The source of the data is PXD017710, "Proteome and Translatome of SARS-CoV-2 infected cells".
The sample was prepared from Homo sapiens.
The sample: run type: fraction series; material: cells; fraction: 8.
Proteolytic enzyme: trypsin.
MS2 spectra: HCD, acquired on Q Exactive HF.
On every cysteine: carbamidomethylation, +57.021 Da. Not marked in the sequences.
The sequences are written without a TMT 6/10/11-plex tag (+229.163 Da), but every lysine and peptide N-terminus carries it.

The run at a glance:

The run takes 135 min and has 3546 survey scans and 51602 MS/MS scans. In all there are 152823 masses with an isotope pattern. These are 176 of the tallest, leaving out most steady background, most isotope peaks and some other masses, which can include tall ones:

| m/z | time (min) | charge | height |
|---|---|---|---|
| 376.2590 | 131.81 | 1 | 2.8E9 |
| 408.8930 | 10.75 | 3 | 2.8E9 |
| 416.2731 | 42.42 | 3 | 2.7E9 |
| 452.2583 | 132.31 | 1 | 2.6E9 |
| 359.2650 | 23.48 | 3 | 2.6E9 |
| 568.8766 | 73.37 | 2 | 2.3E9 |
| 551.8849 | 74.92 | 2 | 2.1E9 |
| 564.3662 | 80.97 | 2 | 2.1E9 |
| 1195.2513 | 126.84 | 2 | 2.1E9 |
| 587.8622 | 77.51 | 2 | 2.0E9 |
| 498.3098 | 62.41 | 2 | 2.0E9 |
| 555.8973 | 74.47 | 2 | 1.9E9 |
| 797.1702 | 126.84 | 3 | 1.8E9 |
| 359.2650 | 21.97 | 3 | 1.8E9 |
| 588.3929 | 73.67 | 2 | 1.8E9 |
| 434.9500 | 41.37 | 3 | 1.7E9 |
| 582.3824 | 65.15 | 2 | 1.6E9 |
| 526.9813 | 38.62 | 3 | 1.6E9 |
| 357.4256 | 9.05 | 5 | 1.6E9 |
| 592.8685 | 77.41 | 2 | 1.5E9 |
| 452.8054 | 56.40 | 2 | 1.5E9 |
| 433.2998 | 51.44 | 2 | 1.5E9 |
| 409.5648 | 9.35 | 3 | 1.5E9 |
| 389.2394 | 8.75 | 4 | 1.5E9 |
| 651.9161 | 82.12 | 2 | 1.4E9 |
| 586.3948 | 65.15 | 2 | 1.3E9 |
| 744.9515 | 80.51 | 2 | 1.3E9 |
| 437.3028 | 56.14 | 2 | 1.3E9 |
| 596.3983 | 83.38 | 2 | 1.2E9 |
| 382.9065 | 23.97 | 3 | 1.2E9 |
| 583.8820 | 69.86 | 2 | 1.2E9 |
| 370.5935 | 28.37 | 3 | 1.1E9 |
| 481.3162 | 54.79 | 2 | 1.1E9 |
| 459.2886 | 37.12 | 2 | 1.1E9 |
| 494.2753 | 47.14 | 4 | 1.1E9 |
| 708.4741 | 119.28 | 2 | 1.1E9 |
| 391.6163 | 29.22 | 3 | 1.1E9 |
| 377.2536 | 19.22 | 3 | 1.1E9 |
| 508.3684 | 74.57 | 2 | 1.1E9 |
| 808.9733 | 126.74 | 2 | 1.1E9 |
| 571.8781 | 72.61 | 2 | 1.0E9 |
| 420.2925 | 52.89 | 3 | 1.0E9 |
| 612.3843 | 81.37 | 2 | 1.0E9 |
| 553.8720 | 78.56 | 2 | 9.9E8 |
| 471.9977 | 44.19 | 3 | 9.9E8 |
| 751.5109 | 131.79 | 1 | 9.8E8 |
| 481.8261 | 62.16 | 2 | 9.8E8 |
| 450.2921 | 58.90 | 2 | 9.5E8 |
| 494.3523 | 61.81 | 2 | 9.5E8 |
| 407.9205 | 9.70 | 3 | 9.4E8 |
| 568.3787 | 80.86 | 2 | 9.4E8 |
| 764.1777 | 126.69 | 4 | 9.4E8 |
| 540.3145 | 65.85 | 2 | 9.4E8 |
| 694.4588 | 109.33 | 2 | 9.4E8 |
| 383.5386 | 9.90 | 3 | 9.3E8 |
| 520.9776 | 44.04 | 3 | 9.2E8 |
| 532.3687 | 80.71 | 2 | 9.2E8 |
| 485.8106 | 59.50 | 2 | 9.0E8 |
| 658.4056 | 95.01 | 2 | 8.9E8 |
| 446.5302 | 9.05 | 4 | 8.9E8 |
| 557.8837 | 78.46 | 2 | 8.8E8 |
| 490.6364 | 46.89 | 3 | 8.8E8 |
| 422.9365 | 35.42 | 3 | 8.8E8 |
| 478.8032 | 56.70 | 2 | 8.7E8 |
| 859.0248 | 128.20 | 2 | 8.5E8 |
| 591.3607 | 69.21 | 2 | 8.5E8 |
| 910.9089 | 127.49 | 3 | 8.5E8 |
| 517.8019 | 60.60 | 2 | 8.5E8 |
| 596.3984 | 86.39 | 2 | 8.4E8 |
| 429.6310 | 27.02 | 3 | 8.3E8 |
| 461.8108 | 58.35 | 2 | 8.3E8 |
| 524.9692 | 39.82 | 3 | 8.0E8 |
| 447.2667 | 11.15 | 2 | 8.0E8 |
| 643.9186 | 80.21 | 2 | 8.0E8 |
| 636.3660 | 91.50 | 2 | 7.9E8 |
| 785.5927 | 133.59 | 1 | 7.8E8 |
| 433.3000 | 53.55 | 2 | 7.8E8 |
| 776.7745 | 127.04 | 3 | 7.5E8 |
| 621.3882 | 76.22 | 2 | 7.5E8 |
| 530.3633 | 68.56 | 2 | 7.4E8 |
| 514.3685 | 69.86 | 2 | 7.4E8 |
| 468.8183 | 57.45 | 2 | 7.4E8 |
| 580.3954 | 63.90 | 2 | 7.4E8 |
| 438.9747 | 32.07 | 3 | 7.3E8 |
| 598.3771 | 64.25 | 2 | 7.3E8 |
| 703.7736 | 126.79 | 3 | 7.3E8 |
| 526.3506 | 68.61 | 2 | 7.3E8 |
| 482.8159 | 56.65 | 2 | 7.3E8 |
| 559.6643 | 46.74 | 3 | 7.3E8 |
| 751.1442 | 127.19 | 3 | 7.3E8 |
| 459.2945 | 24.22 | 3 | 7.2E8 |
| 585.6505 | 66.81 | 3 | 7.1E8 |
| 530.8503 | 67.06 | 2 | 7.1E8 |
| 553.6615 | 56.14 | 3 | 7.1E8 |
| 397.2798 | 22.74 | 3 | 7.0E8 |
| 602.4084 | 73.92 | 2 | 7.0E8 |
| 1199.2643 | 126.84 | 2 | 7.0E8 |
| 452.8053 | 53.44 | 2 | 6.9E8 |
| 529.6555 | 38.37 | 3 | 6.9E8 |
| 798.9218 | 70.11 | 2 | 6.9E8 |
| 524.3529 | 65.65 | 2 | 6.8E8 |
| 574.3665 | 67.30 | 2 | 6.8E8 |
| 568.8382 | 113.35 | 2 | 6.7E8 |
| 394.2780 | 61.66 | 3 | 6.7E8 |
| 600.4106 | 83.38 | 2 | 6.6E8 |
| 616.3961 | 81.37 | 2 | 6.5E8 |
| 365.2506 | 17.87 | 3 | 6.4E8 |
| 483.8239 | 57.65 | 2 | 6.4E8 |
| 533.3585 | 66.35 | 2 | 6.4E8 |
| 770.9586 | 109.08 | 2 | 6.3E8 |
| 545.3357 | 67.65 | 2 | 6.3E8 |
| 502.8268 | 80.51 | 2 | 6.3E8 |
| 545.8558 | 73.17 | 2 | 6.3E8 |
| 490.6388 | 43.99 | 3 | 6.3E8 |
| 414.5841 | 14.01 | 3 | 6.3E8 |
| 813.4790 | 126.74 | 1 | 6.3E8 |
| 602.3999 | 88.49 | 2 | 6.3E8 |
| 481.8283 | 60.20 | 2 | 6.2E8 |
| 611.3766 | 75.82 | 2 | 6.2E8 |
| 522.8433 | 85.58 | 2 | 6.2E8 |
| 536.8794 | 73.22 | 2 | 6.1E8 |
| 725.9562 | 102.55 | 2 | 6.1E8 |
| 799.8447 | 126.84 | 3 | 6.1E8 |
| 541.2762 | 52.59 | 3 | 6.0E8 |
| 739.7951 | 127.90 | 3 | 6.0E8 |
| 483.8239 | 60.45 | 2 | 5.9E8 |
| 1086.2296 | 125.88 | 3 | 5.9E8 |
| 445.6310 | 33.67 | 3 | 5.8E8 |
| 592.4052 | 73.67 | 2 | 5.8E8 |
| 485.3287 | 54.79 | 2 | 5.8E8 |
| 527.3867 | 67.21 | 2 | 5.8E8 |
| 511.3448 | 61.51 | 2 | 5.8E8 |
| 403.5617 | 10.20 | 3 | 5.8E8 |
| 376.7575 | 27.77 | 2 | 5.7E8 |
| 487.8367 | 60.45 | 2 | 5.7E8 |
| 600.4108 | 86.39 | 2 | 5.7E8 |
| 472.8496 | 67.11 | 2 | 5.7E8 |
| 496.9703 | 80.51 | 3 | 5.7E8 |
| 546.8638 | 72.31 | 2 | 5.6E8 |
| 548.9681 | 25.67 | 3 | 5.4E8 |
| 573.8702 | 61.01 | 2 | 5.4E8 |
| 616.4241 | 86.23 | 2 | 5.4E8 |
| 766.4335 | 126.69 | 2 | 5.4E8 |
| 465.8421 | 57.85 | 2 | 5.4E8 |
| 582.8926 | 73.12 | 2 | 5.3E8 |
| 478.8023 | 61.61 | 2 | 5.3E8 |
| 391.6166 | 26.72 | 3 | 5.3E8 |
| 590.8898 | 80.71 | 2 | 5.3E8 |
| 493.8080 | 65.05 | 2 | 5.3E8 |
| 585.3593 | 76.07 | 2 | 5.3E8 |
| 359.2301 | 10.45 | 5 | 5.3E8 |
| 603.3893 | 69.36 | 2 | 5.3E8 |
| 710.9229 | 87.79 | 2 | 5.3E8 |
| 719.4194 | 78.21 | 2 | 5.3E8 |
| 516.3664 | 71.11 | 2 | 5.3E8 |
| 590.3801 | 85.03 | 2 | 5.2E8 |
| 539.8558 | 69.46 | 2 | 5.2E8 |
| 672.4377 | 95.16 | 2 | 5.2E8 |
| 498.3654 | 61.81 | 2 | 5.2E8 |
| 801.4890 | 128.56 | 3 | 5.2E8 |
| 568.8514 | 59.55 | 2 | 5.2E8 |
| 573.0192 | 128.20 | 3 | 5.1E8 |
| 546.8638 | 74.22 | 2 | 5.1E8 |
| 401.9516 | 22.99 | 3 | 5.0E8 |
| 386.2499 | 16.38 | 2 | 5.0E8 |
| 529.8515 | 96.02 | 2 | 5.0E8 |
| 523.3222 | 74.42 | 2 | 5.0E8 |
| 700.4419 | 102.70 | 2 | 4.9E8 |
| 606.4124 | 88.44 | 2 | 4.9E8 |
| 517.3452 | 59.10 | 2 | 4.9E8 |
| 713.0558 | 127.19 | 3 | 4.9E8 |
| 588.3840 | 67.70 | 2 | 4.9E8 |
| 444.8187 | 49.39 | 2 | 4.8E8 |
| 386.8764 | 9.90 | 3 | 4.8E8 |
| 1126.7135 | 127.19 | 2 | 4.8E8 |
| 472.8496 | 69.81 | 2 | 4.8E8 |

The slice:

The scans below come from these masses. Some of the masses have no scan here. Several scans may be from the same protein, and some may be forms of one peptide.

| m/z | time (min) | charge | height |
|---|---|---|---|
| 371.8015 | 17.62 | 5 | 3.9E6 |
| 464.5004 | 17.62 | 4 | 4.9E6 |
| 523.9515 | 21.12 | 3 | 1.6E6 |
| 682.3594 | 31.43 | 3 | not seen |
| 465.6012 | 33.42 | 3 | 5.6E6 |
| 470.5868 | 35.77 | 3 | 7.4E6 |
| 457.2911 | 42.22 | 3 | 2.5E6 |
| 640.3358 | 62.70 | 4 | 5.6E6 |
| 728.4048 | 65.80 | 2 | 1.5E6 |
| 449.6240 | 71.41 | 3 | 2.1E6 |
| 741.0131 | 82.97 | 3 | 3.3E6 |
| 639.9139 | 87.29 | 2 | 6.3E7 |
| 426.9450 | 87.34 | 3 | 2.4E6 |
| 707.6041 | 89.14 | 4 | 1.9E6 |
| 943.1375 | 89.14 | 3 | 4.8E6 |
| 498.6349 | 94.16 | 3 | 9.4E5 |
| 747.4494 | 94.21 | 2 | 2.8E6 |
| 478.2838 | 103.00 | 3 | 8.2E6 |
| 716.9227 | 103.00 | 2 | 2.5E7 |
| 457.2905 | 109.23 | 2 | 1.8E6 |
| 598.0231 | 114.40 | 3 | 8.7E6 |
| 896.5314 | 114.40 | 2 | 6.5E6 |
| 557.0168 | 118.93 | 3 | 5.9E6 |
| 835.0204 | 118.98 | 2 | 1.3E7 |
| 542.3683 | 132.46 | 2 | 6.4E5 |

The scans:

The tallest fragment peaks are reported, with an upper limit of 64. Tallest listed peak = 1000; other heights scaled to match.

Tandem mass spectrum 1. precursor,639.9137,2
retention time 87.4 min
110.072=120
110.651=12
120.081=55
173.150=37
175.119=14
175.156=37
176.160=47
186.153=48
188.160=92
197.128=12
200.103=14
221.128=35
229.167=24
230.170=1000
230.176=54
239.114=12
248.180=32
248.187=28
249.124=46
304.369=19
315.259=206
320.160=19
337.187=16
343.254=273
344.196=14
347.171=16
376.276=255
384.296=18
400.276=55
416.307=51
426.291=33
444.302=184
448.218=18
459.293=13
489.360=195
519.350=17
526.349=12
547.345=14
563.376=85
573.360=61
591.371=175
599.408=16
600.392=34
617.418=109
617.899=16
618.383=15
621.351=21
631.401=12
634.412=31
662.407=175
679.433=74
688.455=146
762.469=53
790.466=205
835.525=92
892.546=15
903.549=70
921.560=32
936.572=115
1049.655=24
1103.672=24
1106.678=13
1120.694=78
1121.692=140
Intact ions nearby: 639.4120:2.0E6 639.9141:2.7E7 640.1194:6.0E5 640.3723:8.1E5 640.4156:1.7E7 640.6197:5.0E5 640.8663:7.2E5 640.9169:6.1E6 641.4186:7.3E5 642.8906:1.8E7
Peak assignments:
- y1, 376.276
- y2, 489.360
- y3, 617.418
- y4, 688.455
- y5, 835.525
- y6, 936.572
- b1, 343.254
- b2, 444.302
- b3, 591.371
- b4, 662.407
- b5, 790.466
- b6, 903.549
- y3-18, 599.408
- y3-17, 600.392
- b2-18, 426.291
- b3-18, 573.360
- a1, 315.259
- a2, 416.307
- a3, 563.376
- a4, 634.412
- a5, 762.469
- precursor-17^2, 631.401
- AQ internal, 200.103
- TF-28 internal, 221.128
- TF internal, 249.124
- TFA internal, 320.160
- FAQ internal, 347.171
- TFAQ internal, 448.218
- immonium F, 120.081
- tag ion, 230.170
First choice: LTFAQLK
Est. probability: 0.99
Source protein: Medium-chain acyl-CoA ligase ACSF2, mitochondrial (ACSF2, Q96CM8)

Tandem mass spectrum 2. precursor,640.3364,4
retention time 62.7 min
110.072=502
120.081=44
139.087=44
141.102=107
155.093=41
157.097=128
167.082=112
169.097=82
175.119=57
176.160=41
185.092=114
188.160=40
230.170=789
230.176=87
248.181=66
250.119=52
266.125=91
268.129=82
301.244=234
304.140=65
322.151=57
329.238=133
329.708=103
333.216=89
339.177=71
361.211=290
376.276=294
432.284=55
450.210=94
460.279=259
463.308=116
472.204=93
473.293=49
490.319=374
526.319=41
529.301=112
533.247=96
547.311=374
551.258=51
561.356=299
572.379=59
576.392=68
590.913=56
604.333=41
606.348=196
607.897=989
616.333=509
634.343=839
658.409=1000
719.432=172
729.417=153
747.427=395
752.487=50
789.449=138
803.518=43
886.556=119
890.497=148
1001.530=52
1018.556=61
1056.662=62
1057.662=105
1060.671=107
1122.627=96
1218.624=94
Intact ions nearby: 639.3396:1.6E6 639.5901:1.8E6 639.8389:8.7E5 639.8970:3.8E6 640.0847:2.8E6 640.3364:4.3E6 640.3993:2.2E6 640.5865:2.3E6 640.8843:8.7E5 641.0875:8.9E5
Peak assignments:
- y1, 376.276
- y2, 490.319
- y3, 561.356
- y4, 658.409
- y4^2, 329.708
- y5, 789.449
- y6, 890.497
- y7, 1018.556
- b1, 361.211
- b2, 460.279
- b3, 547.311
- b4, 634.343
- b5, 747.427
- b10, 1218.624
- y2-17, 473.293
- y7-17, 1001.530
- b3-18, 529.301
- b4-18, 616.333
- b5-18, 729.417
- a1, 333.216
- a2, 432.284
- a4, 606.348
- a5, 719.432
- PA-28 internal, 141.102
- PS-28 internal, 157.097
- PS-18 internal, 167.082
- PA internal, 169.097
- PS internal, 185.092
- HQ internal, 266.125
- PSH-18 internal, 304.140
- PSH internal, 322.151
- PSHQ internal, 450.210
- PSTAD internal, 472.204
- PSHQT internal, 551.258
- immonium H, 110.072
- tag ion, 230.170
First choice: MVSSLPSTADPSHQTMPANK picked at isotope +1
Est. probability: 0.99
Source protein: SPATS2-like protein (SPATS2L, Q9NUQ6)

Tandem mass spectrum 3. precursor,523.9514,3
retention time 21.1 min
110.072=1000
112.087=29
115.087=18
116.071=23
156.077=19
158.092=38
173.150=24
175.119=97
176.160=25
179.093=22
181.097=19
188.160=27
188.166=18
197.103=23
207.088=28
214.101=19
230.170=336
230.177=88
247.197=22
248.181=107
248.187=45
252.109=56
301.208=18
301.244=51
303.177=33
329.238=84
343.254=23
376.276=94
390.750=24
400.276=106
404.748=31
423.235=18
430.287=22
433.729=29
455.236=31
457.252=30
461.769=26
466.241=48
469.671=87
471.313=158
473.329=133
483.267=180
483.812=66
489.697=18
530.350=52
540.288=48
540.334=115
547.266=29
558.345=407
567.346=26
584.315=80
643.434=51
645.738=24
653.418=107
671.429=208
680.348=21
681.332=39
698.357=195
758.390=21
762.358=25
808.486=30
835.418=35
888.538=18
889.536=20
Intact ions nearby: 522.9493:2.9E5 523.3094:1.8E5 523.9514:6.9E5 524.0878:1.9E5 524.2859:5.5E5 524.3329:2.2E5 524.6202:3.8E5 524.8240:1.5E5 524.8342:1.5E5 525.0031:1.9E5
Peak assignments:
- y1, 175.119
- y3, 303.177
- y5, 547.266
- y7, 762.358
- b1, 329.238
- b2, 400.276
- b3, 471.313
- b4, 558.345
- b5, 671.429
- b6, 808.486
- b6^2, 404.748
- b7^2, 461.769
- y1-17, 158.092
- y5-64, 483.267
- y6-64, 584.315
- y7-64, 698.357
- y8-64, 835.418
- b4-18, 540.334
- b5-18, 653.418
- a1, 301.244
- a4, 530.350
- a5, 643.434
- HN internal, 252.109
- LHNT internal, 466.241
- immonium H, 110.072
- immonium R-17, 112.087
- tag ion, 230.170
First choice: VAASLHNTPM[+15.9949]GAR
Est. probability: 0.99
Source protein: Activator of basal transcription 1 (ABT1, Q9ULW3)

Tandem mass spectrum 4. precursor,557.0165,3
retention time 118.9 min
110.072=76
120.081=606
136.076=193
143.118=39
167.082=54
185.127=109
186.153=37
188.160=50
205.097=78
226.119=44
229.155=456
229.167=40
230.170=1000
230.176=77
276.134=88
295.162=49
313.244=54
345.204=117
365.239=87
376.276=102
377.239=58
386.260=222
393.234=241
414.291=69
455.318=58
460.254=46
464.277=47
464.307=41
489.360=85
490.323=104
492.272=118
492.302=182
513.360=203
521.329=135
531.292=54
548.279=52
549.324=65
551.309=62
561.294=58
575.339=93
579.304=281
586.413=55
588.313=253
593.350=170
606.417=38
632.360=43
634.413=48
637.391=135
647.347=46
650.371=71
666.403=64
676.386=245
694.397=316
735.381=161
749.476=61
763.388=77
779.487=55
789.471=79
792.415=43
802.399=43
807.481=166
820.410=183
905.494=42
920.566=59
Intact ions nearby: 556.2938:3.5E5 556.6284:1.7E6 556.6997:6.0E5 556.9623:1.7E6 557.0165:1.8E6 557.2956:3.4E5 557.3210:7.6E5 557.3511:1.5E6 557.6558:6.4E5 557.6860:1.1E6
Peak assignments:
- y2, 229.155
- y3, 586.413
- y4, 749.476
- b1, 393.234
- b2, 492.302
- b3, 593.350
- b4, 694.397
- b5, 807.481
- b6, 920.566
- b3-18, 575.339
- b4-18, 676.386
- b5-18, 789.471
- a1, 365.239
- a2, 464.307
- a4, 666.403
- a5, 779.487
- LYK internal, 634.413
- immonium Y, 136.076
- tag ion, 230.170
First choice: YVTTLLYKPI
Est. probability: 0.99
Source protein: 5'-AMP-activated protein kinase subunit beta-1 (PRKAB1, Q9Y478) (or a close relative)

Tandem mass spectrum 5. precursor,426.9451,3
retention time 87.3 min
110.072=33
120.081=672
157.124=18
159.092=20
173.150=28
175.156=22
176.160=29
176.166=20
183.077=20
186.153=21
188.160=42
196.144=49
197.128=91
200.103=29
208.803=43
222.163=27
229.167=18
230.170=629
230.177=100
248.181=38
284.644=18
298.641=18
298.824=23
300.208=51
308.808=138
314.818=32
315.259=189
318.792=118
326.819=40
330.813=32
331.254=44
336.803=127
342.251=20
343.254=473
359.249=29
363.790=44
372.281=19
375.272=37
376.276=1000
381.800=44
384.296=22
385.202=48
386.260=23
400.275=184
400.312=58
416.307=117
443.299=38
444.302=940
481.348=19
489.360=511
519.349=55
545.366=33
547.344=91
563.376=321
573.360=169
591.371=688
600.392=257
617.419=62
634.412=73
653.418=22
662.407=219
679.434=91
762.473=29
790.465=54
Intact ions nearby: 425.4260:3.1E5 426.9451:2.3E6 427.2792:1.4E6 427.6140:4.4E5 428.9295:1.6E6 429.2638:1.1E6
Same neutral mass as scan 1, in a different charge state and at about the same time. The peaks in common include that scan's b1, b2, b3, b4, b5, y1, y2 and y3.
Peak assignments:
- y1, 376.276
- y2, 489.360
- y3, 617.419
- b1, 343.254
- b2, 444.302
- b3, 591.371
- b4, 662.407
- b5, 790.465
- y1-17, 359.249
- y3-17, 600.392
- b3-18, 573.360
- a1, 315.259
- a2, 416.307
- a3, 563.376
- a4, 634.412
- a5, 762.473
- AQ internal, 200.103
- immonium F, 120.081
- tag ion, 230.170
First choice: LTFAQLK
Est. probability: 0.99
Source protein: Medium-chain acyl-CoA ligase ACSF2, mitochondrial (ACSF2, Q96CM8)

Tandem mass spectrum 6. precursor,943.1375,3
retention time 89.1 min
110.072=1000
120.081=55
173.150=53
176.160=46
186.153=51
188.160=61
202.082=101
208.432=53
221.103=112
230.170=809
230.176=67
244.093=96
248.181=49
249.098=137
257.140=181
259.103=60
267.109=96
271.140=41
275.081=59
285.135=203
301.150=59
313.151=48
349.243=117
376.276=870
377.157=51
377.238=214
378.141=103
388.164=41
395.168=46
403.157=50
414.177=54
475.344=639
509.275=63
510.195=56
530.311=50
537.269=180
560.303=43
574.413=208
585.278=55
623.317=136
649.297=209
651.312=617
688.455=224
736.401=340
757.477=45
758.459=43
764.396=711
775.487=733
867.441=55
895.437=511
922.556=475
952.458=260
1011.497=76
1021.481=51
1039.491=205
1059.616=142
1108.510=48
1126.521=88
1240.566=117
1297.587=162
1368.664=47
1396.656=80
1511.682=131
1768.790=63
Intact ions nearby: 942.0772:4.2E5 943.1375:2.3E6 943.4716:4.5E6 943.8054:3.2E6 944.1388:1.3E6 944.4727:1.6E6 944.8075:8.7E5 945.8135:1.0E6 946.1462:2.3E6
Peak assignments:
- y1, 376.276
- y2, 475.344
- y3, 574.413
- y4, 688.455
- y5, 775.487
- y6, 922.556
- y7, 1059.616
- y7^2, 530.311
- b1, 377.238
- b2, 537.269
- b3, 651.312
- b4, 764.396
- b5, 895.437
- b6, 952.458
- b7, 1039.491
- b8, 1126.521
- b9, 1240.566
- b10, 1297.587
- b11, 1396.656
- b12, 1511.682
- b14, 1768.790
- y5-18, 757.477
- y5-17, 758.459
- b7-18, 1021.481
- b8-18, 1108.510
- a1, 349.243
- a2, 509.275
- a3, 623.317
- a4, 736.401
- a5, 867.441
- a7, 1011.497
- a11, 1368.664
- SN internal, 202.082
- DQ internal, 244.093
- EH-18 internal, 249.098
- HF-28 internal, 257.140
- SNG internal, 259.103
- EH internal, 267.109
- NGV internal, 271.140
- CN internal, 275.081
- HF internal, 285.135
- SNV internal, 301.150
- QEH-18 internal, 377.157
- CNI internal, 388.164
- QEH internal, 395.168
- EHF internal, 414.177
- DQEH internal, 510.195
- immonium H, 110.072
- immonium F, 120.081
- tag ion, 230.170
First choice: FCNIMGSSNGVDQEHFSNVVK
Est. probability: 0.99
Source protein: Tropomodulin-3 (TMOD3, Q9NYL9)

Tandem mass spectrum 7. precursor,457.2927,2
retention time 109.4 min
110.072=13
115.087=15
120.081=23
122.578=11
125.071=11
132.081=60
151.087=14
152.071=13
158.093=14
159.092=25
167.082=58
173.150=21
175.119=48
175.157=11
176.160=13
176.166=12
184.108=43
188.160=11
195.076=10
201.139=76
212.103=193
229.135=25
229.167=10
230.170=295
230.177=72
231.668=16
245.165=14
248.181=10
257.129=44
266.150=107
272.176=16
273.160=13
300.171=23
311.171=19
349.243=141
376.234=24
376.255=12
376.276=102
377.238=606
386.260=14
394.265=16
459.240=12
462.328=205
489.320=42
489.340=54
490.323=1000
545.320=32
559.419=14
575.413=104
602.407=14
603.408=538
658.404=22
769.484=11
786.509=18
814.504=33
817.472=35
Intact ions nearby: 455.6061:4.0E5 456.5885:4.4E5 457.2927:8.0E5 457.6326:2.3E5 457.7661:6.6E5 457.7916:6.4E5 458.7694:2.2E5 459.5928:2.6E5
Peak assignments: no assignments
First choice: unidentified

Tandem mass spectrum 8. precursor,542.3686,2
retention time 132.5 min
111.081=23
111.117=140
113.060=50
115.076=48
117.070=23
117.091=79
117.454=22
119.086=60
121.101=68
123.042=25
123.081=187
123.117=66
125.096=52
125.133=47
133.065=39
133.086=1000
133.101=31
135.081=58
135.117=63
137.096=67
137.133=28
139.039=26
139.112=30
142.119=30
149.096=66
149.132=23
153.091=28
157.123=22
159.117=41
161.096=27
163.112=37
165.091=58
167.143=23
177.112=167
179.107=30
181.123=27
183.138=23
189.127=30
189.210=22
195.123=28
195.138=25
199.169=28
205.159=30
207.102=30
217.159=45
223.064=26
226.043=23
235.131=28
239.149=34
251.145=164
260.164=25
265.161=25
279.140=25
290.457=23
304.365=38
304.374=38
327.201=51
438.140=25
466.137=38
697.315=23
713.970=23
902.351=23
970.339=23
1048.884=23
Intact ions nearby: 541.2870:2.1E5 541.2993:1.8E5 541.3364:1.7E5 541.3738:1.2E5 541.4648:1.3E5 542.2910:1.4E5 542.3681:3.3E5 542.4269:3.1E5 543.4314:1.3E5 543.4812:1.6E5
Peak assignments: no assignments
First choice: unknown

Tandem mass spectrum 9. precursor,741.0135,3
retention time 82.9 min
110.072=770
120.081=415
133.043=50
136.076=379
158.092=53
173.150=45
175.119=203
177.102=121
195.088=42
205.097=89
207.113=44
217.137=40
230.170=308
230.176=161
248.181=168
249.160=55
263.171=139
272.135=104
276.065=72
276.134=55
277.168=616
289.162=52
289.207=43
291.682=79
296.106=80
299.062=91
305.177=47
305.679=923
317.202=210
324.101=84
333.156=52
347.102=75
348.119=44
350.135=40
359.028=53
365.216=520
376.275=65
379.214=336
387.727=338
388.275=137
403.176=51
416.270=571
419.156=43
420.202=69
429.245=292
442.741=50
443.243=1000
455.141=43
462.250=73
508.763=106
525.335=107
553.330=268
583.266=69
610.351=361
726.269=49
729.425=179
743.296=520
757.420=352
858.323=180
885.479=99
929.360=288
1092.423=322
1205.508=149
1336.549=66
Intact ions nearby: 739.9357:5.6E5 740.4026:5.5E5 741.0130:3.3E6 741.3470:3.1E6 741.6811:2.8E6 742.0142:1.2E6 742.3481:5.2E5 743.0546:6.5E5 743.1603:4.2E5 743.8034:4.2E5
Peak assignments:
- y1, 175.119
- y2, 289.162
- y3, 420.202
- y4, 583.266
- y5, 743.296
- y6, 858.323
- y7, 929.360
- y8, 1092.423
- y9, 1205.508
- y10, 1336.549
- b1, 317.202
- b2, 416.270
- b3, 553.330
- b3^2, 277.168
- b4, 610.351
- b4^2, 305.679
- b5, 757.420
- b5^2, 379.214
- b6, 885.479
- b6^2, 443.243
- b7^2, 508.763
- y1-17, 158.092
- y2-17, 272.135
- y3-17, 403.176
- y5-17, 726.269
- a1, 289.207
- a2, 388.275
- a3, 525.335
- a5, 729.425
- GF-28 internal, 177.102
- HG internal, 195.088
- GF internal, 205.097
- DC internal, 276.065
- FQ internal, 276.134
- CY-28 internal, 296.106
- CY internal, 324.101
- GFQ internal, 333.156
- ADC internal, 347.102
- YAD internal, 350.135
- CYM internal, 455.141
- immonium H, 110.072
- immonium F, 120.081
- immonium C(cam), 133.043
- immonium Y, 136.076
- tag ion, 230.170
First choice: SVHGFQMLYADCYMNR
Est. probability: 0.99
Source protein: Delta(24)-sterol reductase (DHCR24, Q15392)

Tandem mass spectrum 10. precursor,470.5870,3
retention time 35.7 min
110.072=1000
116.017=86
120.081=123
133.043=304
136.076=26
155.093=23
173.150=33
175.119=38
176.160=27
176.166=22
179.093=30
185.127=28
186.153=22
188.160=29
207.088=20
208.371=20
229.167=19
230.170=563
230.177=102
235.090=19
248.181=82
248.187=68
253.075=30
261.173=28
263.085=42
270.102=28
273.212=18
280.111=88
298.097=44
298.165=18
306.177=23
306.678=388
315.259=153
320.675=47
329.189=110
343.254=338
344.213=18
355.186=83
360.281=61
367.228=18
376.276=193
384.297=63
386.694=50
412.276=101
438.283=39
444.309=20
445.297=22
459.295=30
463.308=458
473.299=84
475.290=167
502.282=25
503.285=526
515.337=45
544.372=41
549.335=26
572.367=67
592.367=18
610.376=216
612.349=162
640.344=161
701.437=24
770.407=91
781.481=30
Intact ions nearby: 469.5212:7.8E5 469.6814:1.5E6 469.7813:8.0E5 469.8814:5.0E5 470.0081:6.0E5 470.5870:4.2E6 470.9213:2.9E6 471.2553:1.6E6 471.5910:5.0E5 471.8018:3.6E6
Peak assignments:
- y1, 376.276
- y2, 463.308
- y3, 610.376
- y4, 770.407
- b1, 343.254
- b2, 503.285
- b3, 640.344
- b3^2, 320.675
- y2-18, 445.297
- y3-18, 592.367
- a1, 315.259
- a2, 475.290
- a3, 612.349
- CH-28 internal, 270.102
- CH internal, 298.097
- immonium H, 110.072
- immonium F, 120.081
- immonium C(cam), 133.043
- tag ion, 230.170
First choice: ICHCFSK
Est. probability: 0.99
Source protein: DnaJ homolog subfamily C member 3 (DNAJC3, Q13217)

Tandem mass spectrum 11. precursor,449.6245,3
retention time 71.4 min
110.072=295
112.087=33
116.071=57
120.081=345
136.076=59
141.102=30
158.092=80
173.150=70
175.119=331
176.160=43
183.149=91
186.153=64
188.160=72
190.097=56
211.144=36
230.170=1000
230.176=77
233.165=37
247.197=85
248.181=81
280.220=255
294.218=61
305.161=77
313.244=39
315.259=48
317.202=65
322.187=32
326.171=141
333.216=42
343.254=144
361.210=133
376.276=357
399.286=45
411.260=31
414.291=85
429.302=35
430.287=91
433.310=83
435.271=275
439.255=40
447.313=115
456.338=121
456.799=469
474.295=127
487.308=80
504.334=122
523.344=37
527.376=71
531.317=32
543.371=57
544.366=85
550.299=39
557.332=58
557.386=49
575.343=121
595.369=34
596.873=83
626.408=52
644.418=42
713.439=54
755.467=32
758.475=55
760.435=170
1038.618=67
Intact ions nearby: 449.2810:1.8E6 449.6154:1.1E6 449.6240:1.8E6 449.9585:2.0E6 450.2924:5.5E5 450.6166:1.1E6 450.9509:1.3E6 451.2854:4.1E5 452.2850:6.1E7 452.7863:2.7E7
Peak assignments:
- y1, 175.119
- y2, 322.187
- y3, 435.271
- y4, 550.299
- y6, 760.435
- b1^2, 294.218
- b3^2, 399.286
- b4^2, 456.799
- y1-17, 158.092
- y2-17, 305.161
- b5-18^2, 504.334
- PLD internal, 326.171
- PLDL internal, 439.255
- immonium R-17, 112.087
- immonium F, 120.081
- tag ion, 230.170
First choice: KPLDLFR
Est. probability: 0.98
Source protein: AT-rich interactive domain-containing protein 1B (ARID1B, Q8NFD5)

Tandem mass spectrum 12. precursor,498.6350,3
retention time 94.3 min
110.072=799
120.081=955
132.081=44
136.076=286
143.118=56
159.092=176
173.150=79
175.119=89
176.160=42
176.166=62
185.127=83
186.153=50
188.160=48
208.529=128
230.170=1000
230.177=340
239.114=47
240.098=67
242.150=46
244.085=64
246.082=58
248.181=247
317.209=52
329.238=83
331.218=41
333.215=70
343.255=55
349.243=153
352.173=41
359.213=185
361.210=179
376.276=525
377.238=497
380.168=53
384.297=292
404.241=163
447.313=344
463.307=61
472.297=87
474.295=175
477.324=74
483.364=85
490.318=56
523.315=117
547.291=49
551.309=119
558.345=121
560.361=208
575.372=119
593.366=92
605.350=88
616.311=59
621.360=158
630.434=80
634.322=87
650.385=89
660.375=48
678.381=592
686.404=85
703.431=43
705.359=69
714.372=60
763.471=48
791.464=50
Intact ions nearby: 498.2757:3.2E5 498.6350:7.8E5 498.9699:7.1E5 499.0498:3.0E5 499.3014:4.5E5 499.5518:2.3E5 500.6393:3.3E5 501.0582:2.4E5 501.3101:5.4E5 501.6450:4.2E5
Peak assignments:
- y1, 376.276
- y2, 447.313
- y3, 575.372
- y4, 703.431
- b1, 377.238
- b2, 474.295
- b3, 621.360
- b4, 678.381
- b5, 791.464
- y3-17, 558.345
- y4-17, 686.404
- b4-18, 660.375
- a1, 349.243
- a3, 593.366
- a4, 650.385
- a5, 763.471
- immonium F, 120.081
- tag ion, 230.170
First choice: FPFGIQQAK
Est. probability: 0.99
Source protein: AT-rich interactive domain-containing protein 1B (ARID1B, Q8NFD5)

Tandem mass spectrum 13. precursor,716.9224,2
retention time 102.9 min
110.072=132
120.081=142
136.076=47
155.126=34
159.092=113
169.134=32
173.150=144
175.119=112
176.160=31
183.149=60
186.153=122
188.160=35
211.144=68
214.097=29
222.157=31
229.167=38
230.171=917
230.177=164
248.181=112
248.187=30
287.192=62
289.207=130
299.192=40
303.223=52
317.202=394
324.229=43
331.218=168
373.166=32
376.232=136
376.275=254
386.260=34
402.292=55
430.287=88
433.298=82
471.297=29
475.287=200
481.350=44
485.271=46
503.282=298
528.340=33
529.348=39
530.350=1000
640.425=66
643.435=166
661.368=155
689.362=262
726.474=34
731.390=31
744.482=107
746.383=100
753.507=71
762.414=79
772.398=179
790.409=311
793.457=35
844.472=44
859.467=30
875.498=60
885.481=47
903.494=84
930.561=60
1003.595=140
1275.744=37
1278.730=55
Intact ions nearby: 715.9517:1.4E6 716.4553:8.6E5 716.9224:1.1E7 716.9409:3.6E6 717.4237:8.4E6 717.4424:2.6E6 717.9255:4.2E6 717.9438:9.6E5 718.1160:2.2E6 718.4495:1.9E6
Peak assignments:
- y1, 376.275
- y2, 433.298
- y3, 530.350
- y4, 643.435
- y5, 744.482
- y6, 930.561
- b1, 317.202
- b2, 503.282
- b3, 689.362
- b4, 790.409
- b5, 903.494
- y5-18, 726.474
- b2-18, 485.271
- b4-18, 772.398
- b5-18, 885.481
- a1, 289.207
- a2, 475.287
- a3, 661.368
- a4, 762.414
- a5, 875.498
- LP-28 internal, 183.149
- LP internal, 211.144
- WW internal, 373.166
- immonium W, 159.092
- tag ion, 230.171
First choice: SWWTLPGK
Est. probability: 0.99
Source protein: Epithelial membrane protein 3 (EMP3, P54852)

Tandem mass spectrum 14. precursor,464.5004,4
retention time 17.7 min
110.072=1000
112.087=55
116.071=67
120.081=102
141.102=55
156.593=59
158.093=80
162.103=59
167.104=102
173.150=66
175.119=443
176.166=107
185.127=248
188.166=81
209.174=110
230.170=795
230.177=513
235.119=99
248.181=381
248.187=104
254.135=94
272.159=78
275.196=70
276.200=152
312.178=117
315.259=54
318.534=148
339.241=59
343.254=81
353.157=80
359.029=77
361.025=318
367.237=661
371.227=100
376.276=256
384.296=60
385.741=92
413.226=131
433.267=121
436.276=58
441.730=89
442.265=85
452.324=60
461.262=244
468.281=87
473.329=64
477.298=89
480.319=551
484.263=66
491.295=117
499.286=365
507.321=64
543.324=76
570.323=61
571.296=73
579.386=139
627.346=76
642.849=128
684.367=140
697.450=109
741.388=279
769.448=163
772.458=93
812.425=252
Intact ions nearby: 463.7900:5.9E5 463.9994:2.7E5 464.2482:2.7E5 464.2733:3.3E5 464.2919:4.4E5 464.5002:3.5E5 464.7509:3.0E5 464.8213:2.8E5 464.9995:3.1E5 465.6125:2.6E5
Peak assignments:
- y1, 175.119
- y2, 312.178
- y2^2, 156.593
- y3, 413.226
- y4, 484.263
- y5, 571.296
- b1, 343.254
- b6^2, 491.295
- b9^2, 642.849
- y1-17, 158.093
- a1, 315.259
- immonium H, 110.072
- immonium R-17, 112.087
- immonium F, 120.081
- tag ion, 230.170
First choice: LTFRPHSTDSATHR
Est. probability: 0.99
Source protein: RNA polymerase-associated protein LEO1 (LEO1, Q8WVC0)

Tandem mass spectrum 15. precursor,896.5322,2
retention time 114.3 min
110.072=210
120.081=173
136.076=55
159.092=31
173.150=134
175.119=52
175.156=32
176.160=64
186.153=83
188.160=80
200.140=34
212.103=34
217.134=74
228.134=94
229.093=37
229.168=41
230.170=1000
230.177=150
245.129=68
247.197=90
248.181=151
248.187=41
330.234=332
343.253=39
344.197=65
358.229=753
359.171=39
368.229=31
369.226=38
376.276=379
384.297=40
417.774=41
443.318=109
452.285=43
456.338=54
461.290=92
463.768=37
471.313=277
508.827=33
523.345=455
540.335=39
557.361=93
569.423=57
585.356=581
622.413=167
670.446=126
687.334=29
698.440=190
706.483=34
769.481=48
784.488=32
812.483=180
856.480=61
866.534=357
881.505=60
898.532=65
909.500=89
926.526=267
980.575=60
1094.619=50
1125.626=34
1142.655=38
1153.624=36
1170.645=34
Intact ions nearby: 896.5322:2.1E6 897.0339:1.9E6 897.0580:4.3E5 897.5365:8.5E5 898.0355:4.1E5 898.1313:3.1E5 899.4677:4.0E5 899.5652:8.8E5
Peak assignments:
- y1, 376.276
- y2, 523.345
- y3, 622.413
- y4, 769.481
- y5, 866.534
- y6, 980.575
- y7, 1094.619
- b1, 358.229
- b2, 471.313
- b3, 585.356
- b4, 698.440
- b5, 812.483
- b6, 926.526
- b8, 1170.645
- b6-17, 909.500
- b8-17, 1153.624
- a1, 330.234
- a2, 443.318
- a3, 557.361
- a4, 670.446
- a5, 784.488
- a6, 898.532
- a8, 1142.655
- IN-28 internal, 200.140
- NP internal, 212.103
- PF-28 internal, 217.134
- IN internal, 228.134
- NN internal, 229.093
- PF internal, 245.129
- PFV internal, 344.197
- NPF internal, 359.171
- immonium F, 120.081
- tag ion, 230.170
First choice: QININNPFVFK
Est. probability: 0.99
Source protein: Cleavage and polyadenylation specificity factor subunit 3 (CPSF3, Q9UKF6)

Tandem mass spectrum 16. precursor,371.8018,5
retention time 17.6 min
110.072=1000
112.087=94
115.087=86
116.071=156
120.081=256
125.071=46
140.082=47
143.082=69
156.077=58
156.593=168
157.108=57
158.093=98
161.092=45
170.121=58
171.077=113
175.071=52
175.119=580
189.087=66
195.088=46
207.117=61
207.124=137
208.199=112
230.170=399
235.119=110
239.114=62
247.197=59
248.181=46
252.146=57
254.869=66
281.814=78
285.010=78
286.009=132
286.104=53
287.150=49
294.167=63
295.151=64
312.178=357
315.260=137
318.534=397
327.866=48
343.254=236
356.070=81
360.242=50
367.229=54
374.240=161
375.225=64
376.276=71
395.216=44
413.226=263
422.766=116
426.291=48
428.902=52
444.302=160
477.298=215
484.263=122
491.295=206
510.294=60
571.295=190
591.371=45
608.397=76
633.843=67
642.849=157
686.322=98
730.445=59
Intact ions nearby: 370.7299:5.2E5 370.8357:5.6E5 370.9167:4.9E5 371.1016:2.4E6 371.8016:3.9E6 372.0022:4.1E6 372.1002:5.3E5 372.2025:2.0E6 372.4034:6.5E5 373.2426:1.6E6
The same neutral mass as scan 14, at another charge and at about the same time. Recurring here: scan 14's b6^2, b9^2, y1, y2, y2^2, y3, y4 and y5.
Peak assignments:
- y1, 175.119
- y2, 312.178
- y2^2, 156.593
- y3, 413.226
- y3^2, 207.117
- y4, 484.263
- y5, 571.295
- y6, 686.322
- b1, 343.254
- b2, 444.302
- b3, 591.371
- b4^2, 374.240
- b5^2, 422.766
- b6^2, 491.295
- b6^3, 327.866
- b9^2, 642.849
- b9^3, 428.902
- y1-18, 157.108
- y1-17, 158.093
- y2-18, 294.167
- y2-17, 295.151
- y3-18, 395.216
- b2-18, 426.291
- b4-17, 730.445
- b9-18^2, 633.843
- a1, 315.260
- ST-28 internal, 161.092
- ST-18 internal, 171.077
- ST internal, 189.087
- PH-28 internal, 207.124
- PH internal, 235.119
- TH internal, 239.114
- immonium H, 110.072
- immonium R-17, 112.087
- immonium F, 120.081
- tag ion, 230.170
First choice: LTFRPHSTDSATHR
Est. probability: 0.99
Source protein: RNA polymerase-associated protein LEO1 (LEO1, Q8WVC0)

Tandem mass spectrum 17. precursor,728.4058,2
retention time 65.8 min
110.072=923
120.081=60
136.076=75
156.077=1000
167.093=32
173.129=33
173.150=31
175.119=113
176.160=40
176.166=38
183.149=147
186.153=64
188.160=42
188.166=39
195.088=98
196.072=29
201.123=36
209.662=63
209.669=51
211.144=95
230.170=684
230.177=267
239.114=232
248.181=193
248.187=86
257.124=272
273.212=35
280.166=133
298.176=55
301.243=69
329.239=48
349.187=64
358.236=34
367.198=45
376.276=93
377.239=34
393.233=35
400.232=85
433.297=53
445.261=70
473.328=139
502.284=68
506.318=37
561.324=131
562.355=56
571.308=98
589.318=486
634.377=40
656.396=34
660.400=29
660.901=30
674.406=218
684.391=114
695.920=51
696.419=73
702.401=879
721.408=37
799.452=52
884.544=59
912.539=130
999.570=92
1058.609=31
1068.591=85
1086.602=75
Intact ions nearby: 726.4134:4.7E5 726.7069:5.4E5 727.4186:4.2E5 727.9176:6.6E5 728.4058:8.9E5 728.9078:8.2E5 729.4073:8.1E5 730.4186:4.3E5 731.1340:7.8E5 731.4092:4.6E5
Peak assignments:
- y1, 156.077
- y2, 257.124
- b2, 445.261
- b3, 502.284
- b4, 589.318
- b5, 702.401
- b6, 799.452
- b7, 912.539
- b8, 999.570
- b9, 1086.602
- y2-18, 239.114
- b4-18, 571.308
- b5-18, 684.391
- b9-18, 1068.591
- a4, 561.324
- a5, 674.406
- a7, 884.544
- a9, 1058.609
- SL-28 internal, 173.129
- LP-28 internal, 183.149
- SL internal, 201.123
- LP internal, 211.144
- SLP-18 internal, 280.166
- SLP internal, 298.176
- immonium H, 110.072
- tag ion, 230.170
First choice: QSGSLPLSSLTH
Est. probability: 0.99
Source protein: Origin recognition complex subunit 2 (ORC2, Q13416)

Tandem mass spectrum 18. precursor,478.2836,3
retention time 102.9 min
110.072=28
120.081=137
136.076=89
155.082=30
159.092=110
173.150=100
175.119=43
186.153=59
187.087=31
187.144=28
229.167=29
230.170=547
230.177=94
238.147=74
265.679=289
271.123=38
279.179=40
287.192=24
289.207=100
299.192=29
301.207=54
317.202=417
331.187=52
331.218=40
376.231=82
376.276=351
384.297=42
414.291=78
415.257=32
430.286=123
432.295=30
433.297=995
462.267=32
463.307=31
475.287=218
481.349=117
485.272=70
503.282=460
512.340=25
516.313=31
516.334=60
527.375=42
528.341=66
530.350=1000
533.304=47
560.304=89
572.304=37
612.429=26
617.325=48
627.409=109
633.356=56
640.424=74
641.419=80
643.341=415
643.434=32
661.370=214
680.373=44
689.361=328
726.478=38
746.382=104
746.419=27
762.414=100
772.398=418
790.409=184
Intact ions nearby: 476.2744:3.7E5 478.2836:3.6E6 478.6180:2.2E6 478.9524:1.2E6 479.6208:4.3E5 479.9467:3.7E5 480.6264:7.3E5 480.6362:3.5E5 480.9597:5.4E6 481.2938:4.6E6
Same neutral mass as scan 13, at another charge and at about the same time. Shared peaks include that scan's b1, b2, b3, b4, y1, y2, y3 and y4.
Peak assignments:
- y1, 376.276
- y2, 433.297
- y3, 530.350
- y3^2, 265.679
- y4, 643.434
- b1, 317.202
- b2, 503.282
- b3, 689.361
- b4, 790.409
- y3-18, 512.340
- y5-18, 726.478
- b2-18, 485.272
- b4-18, 772.398
- a1, 289.207
- a2, 475.287
- a3, 661.370
- a4, 762.414
- PG internal, 155.082
- immonium W, 159.092
- tag ion, 230.170
First choice: SWWTLPGK
Est. probability: 0.99
Source protein: Epithelial membrane protein 3 (EMP3, P54852)

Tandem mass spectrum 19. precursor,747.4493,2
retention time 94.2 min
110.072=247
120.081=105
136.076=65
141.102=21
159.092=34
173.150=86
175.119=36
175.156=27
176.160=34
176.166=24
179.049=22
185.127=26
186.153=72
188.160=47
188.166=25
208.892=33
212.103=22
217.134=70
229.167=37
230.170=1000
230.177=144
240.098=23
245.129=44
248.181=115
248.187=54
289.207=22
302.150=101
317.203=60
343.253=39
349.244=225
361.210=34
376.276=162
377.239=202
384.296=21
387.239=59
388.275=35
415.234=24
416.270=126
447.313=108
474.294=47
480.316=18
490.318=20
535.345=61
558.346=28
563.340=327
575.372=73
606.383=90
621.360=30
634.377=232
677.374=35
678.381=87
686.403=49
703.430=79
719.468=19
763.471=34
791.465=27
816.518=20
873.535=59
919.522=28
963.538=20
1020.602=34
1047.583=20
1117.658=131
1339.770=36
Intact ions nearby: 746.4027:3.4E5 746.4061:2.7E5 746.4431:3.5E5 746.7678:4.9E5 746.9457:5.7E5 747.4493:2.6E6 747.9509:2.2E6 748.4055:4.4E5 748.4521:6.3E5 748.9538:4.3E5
The same neutral mass as scan 12, in a different charge state and at about the same time. Recurring here: that scan's b2, b3, b4, b5, y1, y2, y3 and y4.
Peak assignments:
- y1, 376.276
- y2, 447.313
- y3, 575.372
- y4, 703.430
- y5, 816.518
- y6, 873.535
- y7, 1020.602
- y8, 1117.658
- b1, 377.239
- b2, 474.294
- b3, 621.360
- b4, 678.381
- b5, 791.465
- b6, 919.522
- b7, 1047.583
- y3-17, 558.346
- y4-17, 686.403
- a1, 349.244
- a5, 763.471
- PFG internal, 302.150
- PFGI internal, 415.234
- immonium F, 120.081
- tag ion, 230.170
First choice: FPFGIQQAK
Est. probability: 0.99
Source protein: AT-rich interactive domain-containing protein 1B (ARID1B, Q8NFD5)

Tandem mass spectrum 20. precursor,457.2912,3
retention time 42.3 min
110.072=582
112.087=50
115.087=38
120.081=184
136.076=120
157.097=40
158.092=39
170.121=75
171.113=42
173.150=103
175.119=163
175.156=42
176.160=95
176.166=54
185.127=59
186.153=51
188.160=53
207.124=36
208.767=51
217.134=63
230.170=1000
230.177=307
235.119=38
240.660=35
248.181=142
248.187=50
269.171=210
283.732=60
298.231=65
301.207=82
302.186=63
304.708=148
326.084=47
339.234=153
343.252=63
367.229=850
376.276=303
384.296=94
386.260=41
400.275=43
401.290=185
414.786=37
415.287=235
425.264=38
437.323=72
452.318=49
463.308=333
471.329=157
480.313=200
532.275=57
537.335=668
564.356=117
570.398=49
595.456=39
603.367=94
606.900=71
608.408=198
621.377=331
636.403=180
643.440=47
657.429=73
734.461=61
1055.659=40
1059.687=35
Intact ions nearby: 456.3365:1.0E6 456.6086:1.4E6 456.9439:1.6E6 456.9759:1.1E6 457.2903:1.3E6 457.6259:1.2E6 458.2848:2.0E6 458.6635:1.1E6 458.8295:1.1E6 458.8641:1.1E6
Peak assignments:
- y1, 376.276
- y2, 463.308
- y3, 564.356
- y4, 621.377
- y5, 734.461
- b1, 367.229
- b2, 480.313
- b2^2, 240.660
- b3, 537.335
- b3^2, 269.171
- b4, 636.403
- y4-18, 603.367
- y4-18^2, 302.186
- a1, 339.234
- a2, 452.318
- a4, 608.408
- GV internal, 157.097
- IG internal, 171.113
- immonium H, 110.072
- tag ion, 230.170
First choice: HIGVLGTSK
Est. probability: 0.99
Source protein: Phosphorylase b kinase regulatory subunit alpha, liver isoform (PHKA2, P46019)

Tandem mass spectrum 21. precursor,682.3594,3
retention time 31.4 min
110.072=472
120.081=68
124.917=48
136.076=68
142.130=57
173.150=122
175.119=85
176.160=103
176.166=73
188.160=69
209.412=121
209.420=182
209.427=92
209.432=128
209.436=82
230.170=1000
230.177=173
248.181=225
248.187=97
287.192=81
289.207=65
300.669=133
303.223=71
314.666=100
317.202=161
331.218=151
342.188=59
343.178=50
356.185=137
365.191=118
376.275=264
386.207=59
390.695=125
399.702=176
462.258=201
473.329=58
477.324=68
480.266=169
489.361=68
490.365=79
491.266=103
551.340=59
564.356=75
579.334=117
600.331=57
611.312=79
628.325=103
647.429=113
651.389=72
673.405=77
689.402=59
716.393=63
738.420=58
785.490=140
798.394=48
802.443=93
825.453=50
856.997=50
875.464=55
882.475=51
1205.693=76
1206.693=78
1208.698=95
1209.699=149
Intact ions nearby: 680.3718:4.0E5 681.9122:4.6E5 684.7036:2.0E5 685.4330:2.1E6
Peak assignments:
- y1, 376.275
- y2, 477.324
- y3, 564.356
- y4, 651.389
- y5, 738.420
- y6, 825.453
- y7, 882.475
- b1, 317.202
- b3, 491.266
- b4, 628.325
- b4^2, 314.666
- b5^2, 365.191
- b5-18^2, 356.185
- b6-18, 798.394
- b6-18^2, 399.702
- a1, 289.207
- a4, 600.331
- immonium H, 110.072
- immonium F, 120.081
- tag ion, 230.170
First choice: SSSHTSLFSGSSSSTK
Est. probability: 0.99
Source protein: Protein WWC2 (WWC2, Q6AWC2)

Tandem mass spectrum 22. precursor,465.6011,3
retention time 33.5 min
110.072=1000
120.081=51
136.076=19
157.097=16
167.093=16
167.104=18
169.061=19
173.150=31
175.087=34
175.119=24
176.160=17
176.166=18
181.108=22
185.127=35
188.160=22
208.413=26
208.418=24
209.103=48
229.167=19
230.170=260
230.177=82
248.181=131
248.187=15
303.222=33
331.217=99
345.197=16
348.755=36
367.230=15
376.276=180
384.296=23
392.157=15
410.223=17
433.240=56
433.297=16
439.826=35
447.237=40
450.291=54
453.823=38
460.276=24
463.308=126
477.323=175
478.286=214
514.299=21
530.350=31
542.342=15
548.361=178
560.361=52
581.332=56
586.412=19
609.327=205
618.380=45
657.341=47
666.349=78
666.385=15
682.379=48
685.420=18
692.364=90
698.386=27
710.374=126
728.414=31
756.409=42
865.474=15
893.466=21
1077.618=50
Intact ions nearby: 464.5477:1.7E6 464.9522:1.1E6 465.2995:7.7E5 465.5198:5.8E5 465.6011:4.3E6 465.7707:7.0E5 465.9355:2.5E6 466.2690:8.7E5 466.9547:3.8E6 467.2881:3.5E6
Peak assignments:
- y1, 376.276
- y2, 477.323
- y3, 548.361
- y4, 685.420
- b1, 331.217
- b2, 478.286
- b3, 609.327
- b4, 710.374
- y3-18, 530.350
- b2-18, 460.276
- b4-18, 692.364
- a1, 303.222
- a2, 450.291
- a3, 581.332
- a4, 682.379
- HA-28 internal, 181.108
- HA internal, 209.103
- immonium H, 110.072
- immonium F, 120.081
- tag ion, 230.170
First choice: TFMTHATK
Est. probability: 0.99
Source protein: Cleavage and polyadenylation specificity factor subunit 3 (CPSF3, Q9UKF6)

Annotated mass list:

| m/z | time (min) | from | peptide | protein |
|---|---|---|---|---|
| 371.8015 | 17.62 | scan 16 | LTFRPHSTDSATHR | LEO1 |
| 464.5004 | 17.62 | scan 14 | LTFRPHSTDSATHR | LEO1 |
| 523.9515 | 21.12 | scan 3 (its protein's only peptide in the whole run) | VAASLHNTPM[+15.9949]GAR | ABT1 (rests on one peptide) |
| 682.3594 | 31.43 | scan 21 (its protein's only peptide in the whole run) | SSSHTSLFSGSSSSTK | WWC2 (rests on one peptide) |
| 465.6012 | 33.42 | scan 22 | TFMTHATK | CPSF3 |
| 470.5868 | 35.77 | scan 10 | ICHCFSK | DNAJC3 |
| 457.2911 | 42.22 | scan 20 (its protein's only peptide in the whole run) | HIGVLGTSK | PHKA2 (rests on one peptide) |
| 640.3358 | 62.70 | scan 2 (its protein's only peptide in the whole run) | MVSSLPSTADPSHQTMPANK picked at isotope +1 | SPATS2L (rests on one peptide) |
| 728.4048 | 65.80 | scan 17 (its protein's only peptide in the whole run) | QSGSLPLSSLTH | ORC2 (rests on one peptide) |
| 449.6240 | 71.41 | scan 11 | KPLDLFR | ARID1B |
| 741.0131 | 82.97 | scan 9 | SVHGFQMLYADCYMNR | DHCR24 |
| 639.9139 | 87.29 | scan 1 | LTFAQLK | ACSF2 |
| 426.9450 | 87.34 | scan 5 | LTFAQLK | ACSF2 |
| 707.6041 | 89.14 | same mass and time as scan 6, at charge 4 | FCNIMGSSNGVDQEHFSNVVK | TMOD3 |
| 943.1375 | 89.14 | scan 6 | FCNIMGSSNGVDQEHFSNVVK | TMOD3 |
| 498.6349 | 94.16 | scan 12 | FPFGIQQAK | ARID1B |
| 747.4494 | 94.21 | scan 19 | FPFGIQQAK | ARID1B |
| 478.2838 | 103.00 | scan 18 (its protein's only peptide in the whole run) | SWWTLPGK | EMP3 (rests on one peptide) |
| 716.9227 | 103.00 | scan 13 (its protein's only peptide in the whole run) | SWWTLPGK | EMP3 (rests on one peptide) |
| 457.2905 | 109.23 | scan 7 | not assigned | - |
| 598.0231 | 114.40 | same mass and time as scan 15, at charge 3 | QININNPFVFK | CPSF3 |
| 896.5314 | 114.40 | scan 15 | QININNPFVFK | CPSF3 |
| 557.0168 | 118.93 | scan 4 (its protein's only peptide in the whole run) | YVTTLLYKPI | PRKAB1 (or a close relative) (rests on one peptide) |
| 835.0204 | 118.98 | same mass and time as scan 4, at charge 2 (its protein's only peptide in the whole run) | YVTTLLYKPI | PRKAB1 (or a close relative) (rests on one peptide) |
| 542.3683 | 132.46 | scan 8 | not assigned | - |

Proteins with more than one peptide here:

- Scans 11, 12 and 19: 2 peptides of AT-rich interactive domain-containing protein 1B (ARID1B, Q8NFD5). These scans cover residues 1166-1172 and 1973-1981 of its 2319 residues.
- Scans 15 and 22: 2 peptides of Cleavage and polyadenylation specificity factor subunit 3 (CPSF3, Q9UKF6). These scans cover residues 93-100 and 296-306 of its 684 residues.